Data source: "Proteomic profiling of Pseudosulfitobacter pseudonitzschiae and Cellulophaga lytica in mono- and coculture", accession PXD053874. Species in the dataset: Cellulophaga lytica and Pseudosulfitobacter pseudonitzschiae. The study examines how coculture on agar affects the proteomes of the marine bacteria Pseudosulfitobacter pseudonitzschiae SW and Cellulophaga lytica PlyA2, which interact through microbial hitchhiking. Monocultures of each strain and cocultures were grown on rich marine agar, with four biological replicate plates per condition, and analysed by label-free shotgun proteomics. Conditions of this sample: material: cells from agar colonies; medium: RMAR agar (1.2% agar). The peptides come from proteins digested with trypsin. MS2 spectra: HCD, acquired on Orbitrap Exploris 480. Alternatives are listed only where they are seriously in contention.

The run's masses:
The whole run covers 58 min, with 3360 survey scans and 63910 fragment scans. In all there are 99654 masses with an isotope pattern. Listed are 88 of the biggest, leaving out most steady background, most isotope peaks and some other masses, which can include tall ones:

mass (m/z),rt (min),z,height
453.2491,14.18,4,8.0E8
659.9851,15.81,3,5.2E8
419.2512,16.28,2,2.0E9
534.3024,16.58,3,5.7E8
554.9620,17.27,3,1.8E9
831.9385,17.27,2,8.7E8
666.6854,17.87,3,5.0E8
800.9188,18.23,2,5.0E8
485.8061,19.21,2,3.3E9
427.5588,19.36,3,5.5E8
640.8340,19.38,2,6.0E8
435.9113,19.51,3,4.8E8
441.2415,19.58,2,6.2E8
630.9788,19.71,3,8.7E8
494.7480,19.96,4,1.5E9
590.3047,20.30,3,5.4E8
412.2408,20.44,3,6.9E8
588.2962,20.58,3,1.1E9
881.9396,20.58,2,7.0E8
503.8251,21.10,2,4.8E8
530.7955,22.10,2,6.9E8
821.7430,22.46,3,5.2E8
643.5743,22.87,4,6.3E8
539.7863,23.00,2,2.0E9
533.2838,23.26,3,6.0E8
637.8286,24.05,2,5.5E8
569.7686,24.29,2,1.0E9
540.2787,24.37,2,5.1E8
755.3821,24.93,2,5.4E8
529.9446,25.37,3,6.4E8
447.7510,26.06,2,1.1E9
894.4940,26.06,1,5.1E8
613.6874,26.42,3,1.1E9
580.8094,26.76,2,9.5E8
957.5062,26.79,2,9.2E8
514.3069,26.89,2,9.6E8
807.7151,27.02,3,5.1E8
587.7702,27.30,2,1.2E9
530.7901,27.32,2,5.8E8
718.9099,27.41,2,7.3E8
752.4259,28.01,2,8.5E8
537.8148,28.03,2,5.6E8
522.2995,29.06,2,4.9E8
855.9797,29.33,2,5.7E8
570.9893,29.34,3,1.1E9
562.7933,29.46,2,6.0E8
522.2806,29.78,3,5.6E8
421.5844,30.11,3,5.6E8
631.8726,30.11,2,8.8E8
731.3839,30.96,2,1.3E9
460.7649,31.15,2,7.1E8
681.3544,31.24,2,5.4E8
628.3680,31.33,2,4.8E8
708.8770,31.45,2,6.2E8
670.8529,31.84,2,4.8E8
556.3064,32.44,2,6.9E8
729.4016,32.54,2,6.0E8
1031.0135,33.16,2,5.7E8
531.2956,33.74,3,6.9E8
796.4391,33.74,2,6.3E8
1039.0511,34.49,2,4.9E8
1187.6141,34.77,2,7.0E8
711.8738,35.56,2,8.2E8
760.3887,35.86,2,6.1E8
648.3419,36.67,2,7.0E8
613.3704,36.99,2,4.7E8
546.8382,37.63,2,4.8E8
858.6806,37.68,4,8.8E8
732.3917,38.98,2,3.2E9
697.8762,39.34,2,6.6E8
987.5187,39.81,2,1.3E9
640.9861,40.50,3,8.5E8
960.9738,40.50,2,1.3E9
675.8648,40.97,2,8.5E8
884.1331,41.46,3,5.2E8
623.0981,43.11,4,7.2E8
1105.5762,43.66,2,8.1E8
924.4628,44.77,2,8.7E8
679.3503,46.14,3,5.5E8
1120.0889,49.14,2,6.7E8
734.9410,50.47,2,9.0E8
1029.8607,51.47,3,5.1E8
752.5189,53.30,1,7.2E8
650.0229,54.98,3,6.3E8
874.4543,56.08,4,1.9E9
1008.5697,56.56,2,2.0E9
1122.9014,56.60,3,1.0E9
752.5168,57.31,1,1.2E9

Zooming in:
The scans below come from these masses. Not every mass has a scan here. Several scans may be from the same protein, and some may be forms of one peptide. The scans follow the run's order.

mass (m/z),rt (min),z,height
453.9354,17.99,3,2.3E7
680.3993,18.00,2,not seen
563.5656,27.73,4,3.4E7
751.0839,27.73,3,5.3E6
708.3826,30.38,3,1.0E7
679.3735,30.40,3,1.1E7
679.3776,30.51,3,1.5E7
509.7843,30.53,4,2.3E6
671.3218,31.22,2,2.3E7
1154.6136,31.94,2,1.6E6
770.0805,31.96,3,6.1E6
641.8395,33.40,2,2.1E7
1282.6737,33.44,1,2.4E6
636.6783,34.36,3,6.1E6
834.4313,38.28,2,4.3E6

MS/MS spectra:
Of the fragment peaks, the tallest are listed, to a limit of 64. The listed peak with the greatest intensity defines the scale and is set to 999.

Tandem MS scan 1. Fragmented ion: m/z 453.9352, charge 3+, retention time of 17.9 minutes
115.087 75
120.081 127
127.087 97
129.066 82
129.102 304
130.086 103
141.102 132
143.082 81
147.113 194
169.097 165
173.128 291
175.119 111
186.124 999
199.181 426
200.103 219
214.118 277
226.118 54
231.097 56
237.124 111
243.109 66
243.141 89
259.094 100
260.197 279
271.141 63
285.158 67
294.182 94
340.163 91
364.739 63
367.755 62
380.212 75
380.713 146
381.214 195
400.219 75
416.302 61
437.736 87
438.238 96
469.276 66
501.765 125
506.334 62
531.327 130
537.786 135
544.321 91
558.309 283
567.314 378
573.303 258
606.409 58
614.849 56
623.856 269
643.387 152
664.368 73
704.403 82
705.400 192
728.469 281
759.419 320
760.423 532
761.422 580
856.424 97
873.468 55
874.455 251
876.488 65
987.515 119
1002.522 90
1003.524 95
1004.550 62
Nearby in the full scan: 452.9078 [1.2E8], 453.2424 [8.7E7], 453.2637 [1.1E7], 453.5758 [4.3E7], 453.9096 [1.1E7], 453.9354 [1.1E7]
Interpreted peaks:
147.113,y(1)
260.197,y(2)
728.469,y(6)
364.739,y(6)++
567.314,y(9)++
623.856,y(10)++
129.102,y(1)-H2O
130.086,y(1)-NH3
558.309,y(9)-H2O++
614.849,y(10)-H2O++
199.181,a(2)
469.276,int. PKKD
120.081,imm F
Peptide matches:
#1 LIEEFPKKDLK - almost certain, 98%
Protein: FIST C domain-containing protein (Celly_1238, F0RGN7)

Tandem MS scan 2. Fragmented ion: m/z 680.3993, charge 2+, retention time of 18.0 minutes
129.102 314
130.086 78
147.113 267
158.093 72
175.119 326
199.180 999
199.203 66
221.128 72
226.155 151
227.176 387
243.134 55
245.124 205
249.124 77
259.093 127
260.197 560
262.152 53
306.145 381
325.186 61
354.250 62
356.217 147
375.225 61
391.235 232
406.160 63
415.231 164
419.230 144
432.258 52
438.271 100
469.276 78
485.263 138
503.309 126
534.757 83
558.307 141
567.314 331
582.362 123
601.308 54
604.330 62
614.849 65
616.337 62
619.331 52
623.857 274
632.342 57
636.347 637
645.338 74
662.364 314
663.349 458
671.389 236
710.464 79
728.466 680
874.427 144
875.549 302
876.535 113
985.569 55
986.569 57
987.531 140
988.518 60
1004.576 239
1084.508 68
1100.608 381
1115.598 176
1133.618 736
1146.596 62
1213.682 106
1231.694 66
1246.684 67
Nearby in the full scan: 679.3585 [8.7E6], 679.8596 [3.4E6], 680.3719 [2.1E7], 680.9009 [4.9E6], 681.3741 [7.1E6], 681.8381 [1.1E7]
Same neutral mass as scan 1, in a different charge state and at about the same time. Shared peaks include scan 1's y(1), y(2), y(6), y(9)++ and y(10)++.
Interpreted peaks:
147.113,y(1)
260.197,y(2)
375.225,y(3)
728.466,y(6)
438.271,y(7)++
1004.576,y(8)
1133.618,y(9)
567.314,y(9)++
623.857,y(10)++
227.176,b(2)
356.217,b(3)
485.263,b(4)
985.569,b(8)
1100.608,b(9)
1213.682,b(10)
129.102,y(1)-H2O
130.086,y(1)-NH3
710.464,y(6)-H2O
986.569,y(8)-H2O
1115.598,y(9)-H2O
558.307,y(9)-H2O++
614.849,y(10)-H2O++
199.180,a(2)
671.389,p-H2O++
226.155,int. PK
243.134,int. IE
259.093,int. EE
354.250,int. PKK
406.160,int. EEF
469.276,int. PKKD
582.362,int. PKKDL
Peptide matches:
#1 LIEEFPKKDLK - almost certain, 99%
Protein: FIST C domain-containing protein (Celly_1238, F0RGN7)

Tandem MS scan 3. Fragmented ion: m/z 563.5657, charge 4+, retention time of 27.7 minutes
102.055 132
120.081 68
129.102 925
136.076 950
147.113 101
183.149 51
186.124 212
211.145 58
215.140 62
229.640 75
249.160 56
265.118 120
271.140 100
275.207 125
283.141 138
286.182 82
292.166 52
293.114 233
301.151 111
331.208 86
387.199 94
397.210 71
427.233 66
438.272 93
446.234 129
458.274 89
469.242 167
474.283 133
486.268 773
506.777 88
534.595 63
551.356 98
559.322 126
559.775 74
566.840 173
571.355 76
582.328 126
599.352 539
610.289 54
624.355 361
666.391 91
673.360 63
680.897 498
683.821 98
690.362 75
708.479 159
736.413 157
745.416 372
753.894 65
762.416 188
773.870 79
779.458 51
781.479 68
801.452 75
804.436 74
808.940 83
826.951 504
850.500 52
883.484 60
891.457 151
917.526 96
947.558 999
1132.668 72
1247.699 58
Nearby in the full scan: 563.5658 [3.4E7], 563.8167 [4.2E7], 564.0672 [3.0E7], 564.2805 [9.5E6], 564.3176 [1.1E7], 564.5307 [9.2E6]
Interpreted peaks:
147.113,y(1)
275.207,y(2)
438.272,y(3)
551.356,y(4)
850.500,y(7)
947.558,y(8)
474.283,y(8)++
1132.668,y(10)
566.840,y(10)++
1247.699,y(11)
624.355,y(11)++
680.897,y(12)++
745.416,y(13)++
826.951,y(14)++
883.484,y(15)++
387.199,b(4)
486.268,b(5)
599.352,b(6)
762.416,b(7)
891.457,b(8)
446.234,b(8)++
129.102,y(1)-H2O
736.413,y(13)-H2O++
469.242,b(5)-NH3
582.328,b(6)-NH3
458.274,a(5)
571.355,a(6)
186.124,int. KG
265.118,int. YE-CO
271.140,int. GNV
292.166,int. YK
293.114,int. YE
301.151,int. DGK
397.210,int. PALD
673.360,int. PALDLY
102.055,imm E
136.076,imm Y
Peptide matches:
#1 SKGNVLYELDGKPALDLYKK - almost certain, 99%
Protein: FIST C domain-containing protein (Celly_1238, F0RGN7)
Likely interfering peptide: AVRGEKYNDGEFPTMLDGVR (4+), giving y(3) 331.208, y(5) 559.322, y(6) 690.362, b(7) 804.436

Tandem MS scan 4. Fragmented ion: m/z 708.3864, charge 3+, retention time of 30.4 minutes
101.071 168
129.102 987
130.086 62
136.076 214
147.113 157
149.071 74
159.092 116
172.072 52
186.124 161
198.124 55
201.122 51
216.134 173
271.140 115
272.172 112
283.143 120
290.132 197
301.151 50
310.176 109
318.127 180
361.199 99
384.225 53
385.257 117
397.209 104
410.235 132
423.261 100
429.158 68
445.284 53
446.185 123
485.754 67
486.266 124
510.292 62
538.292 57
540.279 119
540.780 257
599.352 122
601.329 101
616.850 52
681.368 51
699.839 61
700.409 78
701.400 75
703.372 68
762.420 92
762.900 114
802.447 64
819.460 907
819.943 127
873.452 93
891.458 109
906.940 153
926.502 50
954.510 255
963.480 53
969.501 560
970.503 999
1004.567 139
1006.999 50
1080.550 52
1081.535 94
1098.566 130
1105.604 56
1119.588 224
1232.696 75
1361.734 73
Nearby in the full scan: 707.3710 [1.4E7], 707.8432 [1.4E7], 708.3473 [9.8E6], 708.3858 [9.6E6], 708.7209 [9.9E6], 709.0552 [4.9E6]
Relative to scan 3, this peptide measures about 128.10 Da lighter. The peaks in common include scan 3's b(5), b(6), b(7), b(8) and y(1). Shifted by that mass, divided by the ion's charge: scan 3's y(3) to 310.176 (y(2) here), y(4) to 423.261 (y(3) here), y(8) to 819.460 (y(7) here), y(8)++ to 410.235 (y(7)++ here), y(10) to 1004.567 (y(9) here).
Interpreted peaks:
147.113,y(1)
310.176,y(2)
423.261,y(3)
538.292,y(4)
819.460,y(7)
410.235,y(7)++
1004.567,y(9)
1232.696,y(11)
616.850,y(11)++
1361.734,y(12)
681.368,y(12)++
762.900,y(13)++
954.510,y(17)++
216.134,b(2)
486.266,b(5)
599.352,b(6)
762.420,b(7)
891.458,b(8)
129.102,y(1)-H2O
130.086,y(1)-NH3
198.124,b(2)-H2O
873.452,b(8)-H2O
271.140,int. GNV
301.151,int. DGK
384.225,int. GNVL
397.209,int. PALD
510.292,int. PALDL
136.076,imm Y
Peptide matches:
#1 SKGNVLYELDGKPALDLYK - almost certain, 99%
Protein: FIST C domain-containing protein (Celly_1238, F0RGN7)
Likely interfering peptide: WMQPGDVTDIPR (2+), giving y(2) 272.172, b(2) 318.127, y(3) 385.257, b(3) 446.185, y(5) 601.329, y(9) 969.501

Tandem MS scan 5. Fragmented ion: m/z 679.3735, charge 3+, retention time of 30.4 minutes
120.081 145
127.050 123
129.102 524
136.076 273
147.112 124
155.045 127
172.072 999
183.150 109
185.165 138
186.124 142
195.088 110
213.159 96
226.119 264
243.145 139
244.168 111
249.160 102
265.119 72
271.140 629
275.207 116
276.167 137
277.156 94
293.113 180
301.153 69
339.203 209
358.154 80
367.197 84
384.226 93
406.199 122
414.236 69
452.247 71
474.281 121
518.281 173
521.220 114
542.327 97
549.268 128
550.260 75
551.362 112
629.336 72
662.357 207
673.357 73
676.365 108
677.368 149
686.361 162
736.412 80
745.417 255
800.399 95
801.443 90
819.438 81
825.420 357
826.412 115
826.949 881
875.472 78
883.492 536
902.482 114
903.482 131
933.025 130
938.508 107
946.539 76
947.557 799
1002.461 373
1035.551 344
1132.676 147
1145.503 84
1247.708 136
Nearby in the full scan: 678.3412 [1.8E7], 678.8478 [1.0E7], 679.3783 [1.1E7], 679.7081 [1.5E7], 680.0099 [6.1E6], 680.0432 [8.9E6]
Against scan 3, the neutral mass is about 215.14 Da lighter. The peaks in common include scan 3's y(2), y(8), y(8)++, y(10), y(11), y(13)++, y(14)++ and y(15)++. Moved by the same mass: scan 3's b(5) to 271.140 (b(3) here), b(6) to 384.226 (b(4) here).
Interpreted peaks:
147.112,y(1)
275.207,y(2)
947.557,y(8)
474.281,y(8)++
1132.676,y(10)
1247.708,y(11)
745.417,y(13)++
826.949,y(14)++
883.492,y(15)++
933.025,y(16)++
172.072,b(2)
271.140,b(3)
384.226,b(4)
129.102,y(1)-H2O
736.412,y(13)-H2O++
155.045,b(2)-NH3
367.197,b(4)-NH3
243.145,a(3)
185.165,int. VL-CO
186.124,int. GK
213.159,int. VL
249.160,int. LY-CO
265.119,int. YE-CO
277.156,int. LY
293.113,int. YE
301.153,int. DGK
406.199,int. LYE
414.236,int. LDGK
673.357,int. PALDLY
136.076,imm Y
Peptide matches:
#1 GNVLYELDGKPALDLYKK - almost certain, 99%
Protein: FIST C domain-containing protein (Celly_1238, F0RGN7)
Likely interfering peptide: IRGAGSSGNSDPLYIVDGMK (3+), giving y(5) 549.268, b(7) 629.336, y(6) 662.357, b(8) 686.361, b(9) 800.399, y(7) 825.420, y(8) 938.508, b(11) 1002.461, y(9) 1035.551

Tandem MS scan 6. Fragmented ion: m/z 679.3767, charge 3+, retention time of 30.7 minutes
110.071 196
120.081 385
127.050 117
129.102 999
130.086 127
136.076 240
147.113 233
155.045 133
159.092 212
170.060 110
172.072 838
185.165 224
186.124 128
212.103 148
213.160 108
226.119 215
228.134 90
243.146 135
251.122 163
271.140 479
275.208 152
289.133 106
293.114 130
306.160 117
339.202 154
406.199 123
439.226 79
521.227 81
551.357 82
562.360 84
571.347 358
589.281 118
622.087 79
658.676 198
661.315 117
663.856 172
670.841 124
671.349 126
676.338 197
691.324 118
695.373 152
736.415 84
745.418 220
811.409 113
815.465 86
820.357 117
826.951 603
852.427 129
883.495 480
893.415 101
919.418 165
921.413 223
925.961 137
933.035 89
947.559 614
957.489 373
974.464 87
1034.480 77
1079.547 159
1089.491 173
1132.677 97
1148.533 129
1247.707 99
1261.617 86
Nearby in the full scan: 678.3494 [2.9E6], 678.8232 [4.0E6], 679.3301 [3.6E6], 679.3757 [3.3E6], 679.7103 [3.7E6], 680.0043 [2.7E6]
The same precursor as scan 5 and at about the same time. Recurring here: that scan's y(2), y(8), y(10), y(11), y(13)++, y(14)++, y(15)++ and y(16)++.
Interpreted peaks:
147.113,y(1)
275.208,y(2)
551.357,y(4)
947.559,y(8)
1132.677,y(10)
1247.707,y(11)
745.418,y(13)++
826.951,y(14)++
883.495,y(15)++
933.035,y(16)++
172.072,b(2)
271.140,b(3)
676.338,b(6)
129.102,y(1)-H2O
130.086,y(1)-NH3
736.415,y(13)-H2O++
155.045,b(2)-NH3
243.146,a(3)
406.199,int. LYE
521.227,int. YELD
136.076,imm Y
Peptide matches:
#1 GNVLYELDGKPALDLYKK - almost certain, 99%
Protein: FIST C domain-containing protein (Celly_1238, F0RGN7)

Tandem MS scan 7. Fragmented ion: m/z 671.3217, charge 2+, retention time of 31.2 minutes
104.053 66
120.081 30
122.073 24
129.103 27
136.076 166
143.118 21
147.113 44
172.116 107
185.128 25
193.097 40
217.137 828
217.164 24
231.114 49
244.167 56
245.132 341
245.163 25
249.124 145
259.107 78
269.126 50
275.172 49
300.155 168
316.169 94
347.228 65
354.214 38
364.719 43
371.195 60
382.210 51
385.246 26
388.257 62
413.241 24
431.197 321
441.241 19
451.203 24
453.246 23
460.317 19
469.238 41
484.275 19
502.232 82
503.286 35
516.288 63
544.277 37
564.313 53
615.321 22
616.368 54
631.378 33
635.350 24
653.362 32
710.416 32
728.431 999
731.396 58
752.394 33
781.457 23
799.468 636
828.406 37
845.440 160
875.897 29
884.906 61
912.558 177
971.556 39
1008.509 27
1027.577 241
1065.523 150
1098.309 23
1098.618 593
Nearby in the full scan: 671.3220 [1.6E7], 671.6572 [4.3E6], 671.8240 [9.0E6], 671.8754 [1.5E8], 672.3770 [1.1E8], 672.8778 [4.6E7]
Interpreted peaks:
147.113,y(1)
275.172,y(3)
388.257,y(4)
503.286,y(5)
616.368,y(6)
731.396,y(7)
845.440,y(8)
1008.509,y(9)
1065.523,y(10)
129.103,y(1)-H2O
828.406,y(8)-NH3
259.107,b(2)-H2O
249.124,a(2)
120.081,imm F
136.076,imm Y
Peptide matches:
#1 EFGYNDLDLGAK - almost certain, 99%
Protein: FIST C domain-containing protein (Celly_1238, F0RGN7)
Likely interfering peptide: MIADIAPGNISIK (2+), giving b(2) 245.132, b(3) 316.169, y(3) 347.228, b(4) 431.197, y(4) 460.317, b(6) 615.321, y(6) 631.378, y(7) 728.431, y(8) 799.468, y(9) 912.558, y(10) 1027.577, y(11) 1098.618

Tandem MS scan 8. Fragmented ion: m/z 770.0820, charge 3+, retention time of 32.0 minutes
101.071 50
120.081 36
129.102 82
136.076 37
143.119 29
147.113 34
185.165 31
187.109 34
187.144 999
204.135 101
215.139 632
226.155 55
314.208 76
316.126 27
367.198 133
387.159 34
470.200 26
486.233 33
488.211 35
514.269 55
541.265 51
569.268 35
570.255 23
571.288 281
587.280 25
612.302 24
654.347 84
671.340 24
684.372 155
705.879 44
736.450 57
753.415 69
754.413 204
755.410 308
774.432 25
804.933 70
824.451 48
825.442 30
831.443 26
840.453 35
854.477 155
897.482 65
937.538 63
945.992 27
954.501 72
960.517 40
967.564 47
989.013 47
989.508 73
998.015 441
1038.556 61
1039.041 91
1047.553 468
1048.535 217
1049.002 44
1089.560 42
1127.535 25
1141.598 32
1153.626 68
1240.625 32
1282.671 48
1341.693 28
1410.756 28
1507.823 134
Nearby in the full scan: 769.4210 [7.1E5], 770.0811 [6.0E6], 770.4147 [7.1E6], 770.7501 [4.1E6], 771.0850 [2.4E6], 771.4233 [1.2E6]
Interpreted peaks:
147.113,y(1)
204.135,y(2)
367.198,y(3)
514.269,y(4)
571.288,y(5)
684.372,y(6)
755.410,y(7)
854.477,y(8)
967.564,y(9)
1153.626,y(11)
1282.671,y(12)
1410.756,y(13)
1507.823,y(14)
754.413,y(14)++
804.933,y(15)++
840.453,y(16)++
897.482,y(17)++
954.501,y(18)++
998.015,y(19)++
1047.553,y(20)++
215.139,b(2)
314.208,b(3)
671.340,b(13)++
129.102,y(1)-H2O
187.109,y(2)-NH3
831.443,y(16)-H2O++
945.992,y(18)-NH3++
989.013,y(19)-H2O++
989.508,y(19)-NH3++
1039.041,y(20)-NH3++
612.302,b(6)-NH3
187.144,a(2)
226.155,int. PK
316.126,int. SNN
541.265,int. PKEGE
654.347,int. PKEGEI
120.081,imm F
136.076,imm Y
Peptide matches:
#1 TLVSNNATPKEGEIVAIGFYGK - almost certain, 99%
Protein: FIST C domain-containing protein (Celly_1238, F0RGN7)
Likely interfering peptide: RLQGPLAKGEAVEWSALDAAVK (3+), giving b(7) 736.450, y(8) 774.432, y(9) 960.517, y(10) 1089.560

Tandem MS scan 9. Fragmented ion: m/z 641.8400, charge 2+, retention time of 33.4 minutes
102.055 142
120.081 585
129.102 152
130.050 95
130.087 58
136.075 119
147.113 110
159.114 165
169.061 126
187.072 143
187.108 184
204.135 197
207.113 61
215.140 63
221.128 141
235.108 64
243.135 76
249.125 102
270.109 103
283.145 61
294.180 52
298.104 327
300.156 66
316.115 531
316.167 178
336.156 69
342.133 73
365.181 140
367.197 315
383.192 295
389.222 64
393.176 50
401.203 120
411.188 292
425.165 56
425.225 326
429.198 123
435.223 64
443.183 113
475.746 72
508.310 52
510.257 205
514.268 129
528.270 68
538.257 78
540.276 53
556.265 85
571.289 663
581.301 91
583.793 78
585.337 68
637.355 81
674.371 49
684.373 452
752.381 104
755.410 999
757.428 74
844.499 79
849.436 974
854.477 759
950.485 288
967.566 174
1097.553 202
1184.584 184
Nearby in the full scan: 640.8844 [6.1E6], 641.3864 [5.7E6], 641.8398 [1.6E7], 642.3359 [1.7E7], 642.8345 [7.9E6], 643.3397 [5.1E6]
Compared with scan 8, the neutral mass is about 1025.56 Da lighter. Recurring here: that scan's y(2), y(3), y(4), y(5), y(6), y(7), y(8) and y(9).
Interpreted peaks:
147.113,y(1)
204.135,y(2)
367.197,y(3)
514.268,y(4)
571.289,y(5)
684.373,y(6)
755.410,y(7)
854.477,y(8)
967.566,y(9)
187.072,b(2)
316.115,b(3)
429.198,b(4)
528.270,b(5)
129.102,y(1)-H2O
130.087,y(1)-NH3
187.108,y(2)-NH3
169.061,b(2)-H2O
298.104,b(3)-H2O
411.188,b(4)-H2O
510.257,b(5)-H2O
581.301,b(6)-H2O
102.055,a(1)
401.203,a(4)
215.140,int. EI-CO
243.135,int. EI
300.156,int. GEI
389.222,int. AIGF
120.081,imm F
136.075,imm Y
Peptide matches:
#1 EGEIVAIGFYGK - almost certain, 99%
Protein: FIST C domain-containing protein (Celly_1238, F0RGN7)

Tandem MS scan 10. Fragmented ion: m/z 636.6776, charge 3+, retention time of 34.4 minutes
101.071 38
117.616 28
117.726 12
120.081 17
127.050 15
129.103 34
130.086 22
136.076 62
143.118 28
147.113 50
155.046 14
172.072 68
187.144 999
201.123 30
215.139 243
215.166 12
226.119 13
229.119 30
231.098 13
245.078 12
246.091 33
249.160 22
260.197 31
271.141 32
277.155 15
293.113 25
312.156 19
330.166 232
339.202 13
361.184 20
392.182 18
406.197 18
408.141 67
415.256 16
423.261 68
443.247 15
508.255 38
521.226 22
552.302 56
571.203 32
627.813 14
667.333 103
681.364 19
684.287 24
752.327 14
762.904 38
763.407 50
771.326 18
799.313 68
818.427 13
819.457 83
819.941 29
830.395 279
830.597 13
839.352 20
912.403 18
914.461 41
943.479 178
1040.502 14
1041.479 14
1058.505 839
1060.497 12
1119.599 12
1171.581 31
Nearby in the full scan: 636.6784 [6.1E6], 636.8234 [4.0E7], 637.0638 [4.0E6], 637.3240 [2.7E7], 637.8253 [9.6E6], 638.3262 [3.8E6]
Relative to scan 5, the neutral mass is about 128.09 Da lighter. The peaks in common include that scan's b(2), b(3) and y(1). Moved by the same mass, divided by the ion's charge: that scan's y(8) to 819.457 (y(7) here), y(11) to 1119.599 (y(10) here), y(13)++ to 681.364 (y(12)++ here), y(14)++ to 762.904 (y(13)++ here).
Interpreted peaks:
147.113,y(1)
423.261,y(3)
819.457,y(7)
1119.599,y(10)
681.364,y(12)++
762.904,y(13)++
172.072,b(2)
271.141,b(3)
129.103,y(1)-H2O
130.086,y(1)-NH3
155.046,b(2)-NH3
136.076,imm Y
763.407,y(13)++ iso1
Peptide matches:
#1 GNVLYELDGKPALDLYK - highly likely, 90%
Protein: FIST C domain-containing protein (Celly_1238, F0RGN7)

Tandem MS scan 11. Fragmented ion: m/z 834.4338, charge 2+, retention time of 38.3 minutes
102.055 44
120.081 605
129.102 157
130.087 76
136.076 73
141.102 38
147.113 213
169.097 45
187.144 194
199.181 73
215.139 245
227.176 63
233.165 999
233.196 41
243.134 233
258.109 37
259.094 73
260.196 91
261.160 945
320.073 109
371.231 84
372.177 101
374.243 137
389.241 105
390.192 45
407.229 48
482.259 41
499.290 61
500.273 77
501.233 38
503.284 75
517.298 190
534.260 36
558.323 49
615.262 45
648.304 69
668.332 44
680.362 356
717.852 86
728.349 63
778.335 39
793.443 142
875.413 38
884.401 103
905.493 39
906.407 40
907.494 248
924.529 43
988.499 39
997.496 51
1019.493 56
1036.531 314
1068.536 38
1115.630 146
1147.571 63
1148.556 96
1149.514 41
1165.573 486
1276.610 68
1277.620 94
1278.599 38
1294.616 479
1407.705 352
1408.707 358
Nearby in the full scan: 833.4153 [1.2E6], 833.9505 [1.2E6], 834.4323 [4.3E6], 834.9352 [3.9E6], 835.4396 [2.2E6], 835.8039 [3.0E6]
Interpreted peaks:
147.113,y(1)
260.196,y(2)
389.241,y(3)
517.298,y(4)
680.362,y(5)
793.443,y(6)
907.494,y(7)
1036.531,y(8)
1165.573,y(9)
1294.616,y(10)
1407.705,y(11)
261.160,b(2)
374.243,b(3)
503.284,b(4)
875.413,b(7)
988.499,b(8)
129.102,y(1)-H2O
130.087,y(1)-NH3
371.231,y(3)-H2O
499.290,y(4)-H2O
500.273,y(4)-NH3
1019.493,y(8)-NH3
1147.571,y(9)-H2O
1148.556,y(9)-NH3
1276.610,y(10)-H2O
233.165,a(2)
199.181,int. LL-CO
215.139,int. LE-CO
227.176,int. LL
243.134,int. LE
258.109,int. QE
259.094,int. EE
372.177,int. LEE
102.055,imm E
120.081,imm F
136.076,imm Y
1277.620,y(10)-H2O iso1
1408.707,y(11) iso1
Peptide matches:
#1 FLLEEENLYQEIK - almost certain, 99%
Protein: FIST C domain-containing protein (Celly_1238, F0RGN7)

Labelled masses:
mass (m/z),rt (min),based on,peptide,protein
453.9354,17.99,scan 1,LIEEFPKKDLK,FIST C domain-containing protein (F0RGN7)
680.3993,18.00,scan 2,LIEEFPKKDLK,FIST C domain-containing protein (F0RGN7)
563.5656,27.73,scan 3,SKGNVLYELDGKPALDLYKK,FIST C domain-containing protein (F0RGN7)
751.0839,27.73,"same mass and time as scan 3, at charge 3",SKGNVLYELDGKPALDLYKK,FIST C domain-containing protein (F0RGN7)
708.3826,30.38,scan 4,SKGNVLYELDGKPALDLYK,FIST C domain-containing protein (F0RGN7)
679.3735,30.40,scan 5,GNVLYELDGKPALDLYKK,FIST C domain-containing protein (F0RGN7)
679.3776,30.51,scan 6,GNVLYELDGKPALDLYKK,FIST C domain-containing protein (F0RGN7)
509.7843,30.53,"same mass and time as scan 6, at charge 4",GNVLYELDGKPALDLYKK,FIST C domain-containing protein (F0RGN7)
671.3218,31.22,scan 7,EFGYNDLDLGAK,FIST C domain-containing protein (F0RGN7)
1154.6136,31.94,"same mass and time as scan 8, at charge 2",TLVSNNATPKEGEIVAIGFYGK,FIST C domain-containing protein (F0RGN7)
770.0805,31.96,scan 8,TLVSNNATPKEGEIVAIGFYGK,FIST C domain-containing protein (F0RGN7)
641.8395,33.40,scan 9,EGEIVAIGFYGK,FIST C domain-containing protein (F0RGN7)
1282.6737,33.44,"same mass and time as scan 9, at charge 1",EGEIVAIGFYGK,FIST C domain-containing protein (F0RGN7)
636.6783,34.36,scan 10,GNVLYELDGKPALDLYK,FIST C domain-containing protein (F0RGN7)
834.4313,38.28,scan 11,FLLEEENLYQEIK,FIST C domain-containing protein (F0RGN7)

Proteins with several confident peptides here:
- Scans 1, 2, 3, 4, 5, 6, 7, 8, 9, 10 and 11: 9 peptides of FIST C domain-containing protein (Celly_1238, F0RGN7). These scans cover residues 35-47, 95-117, 161-182 and 206-225 of its 377 residues.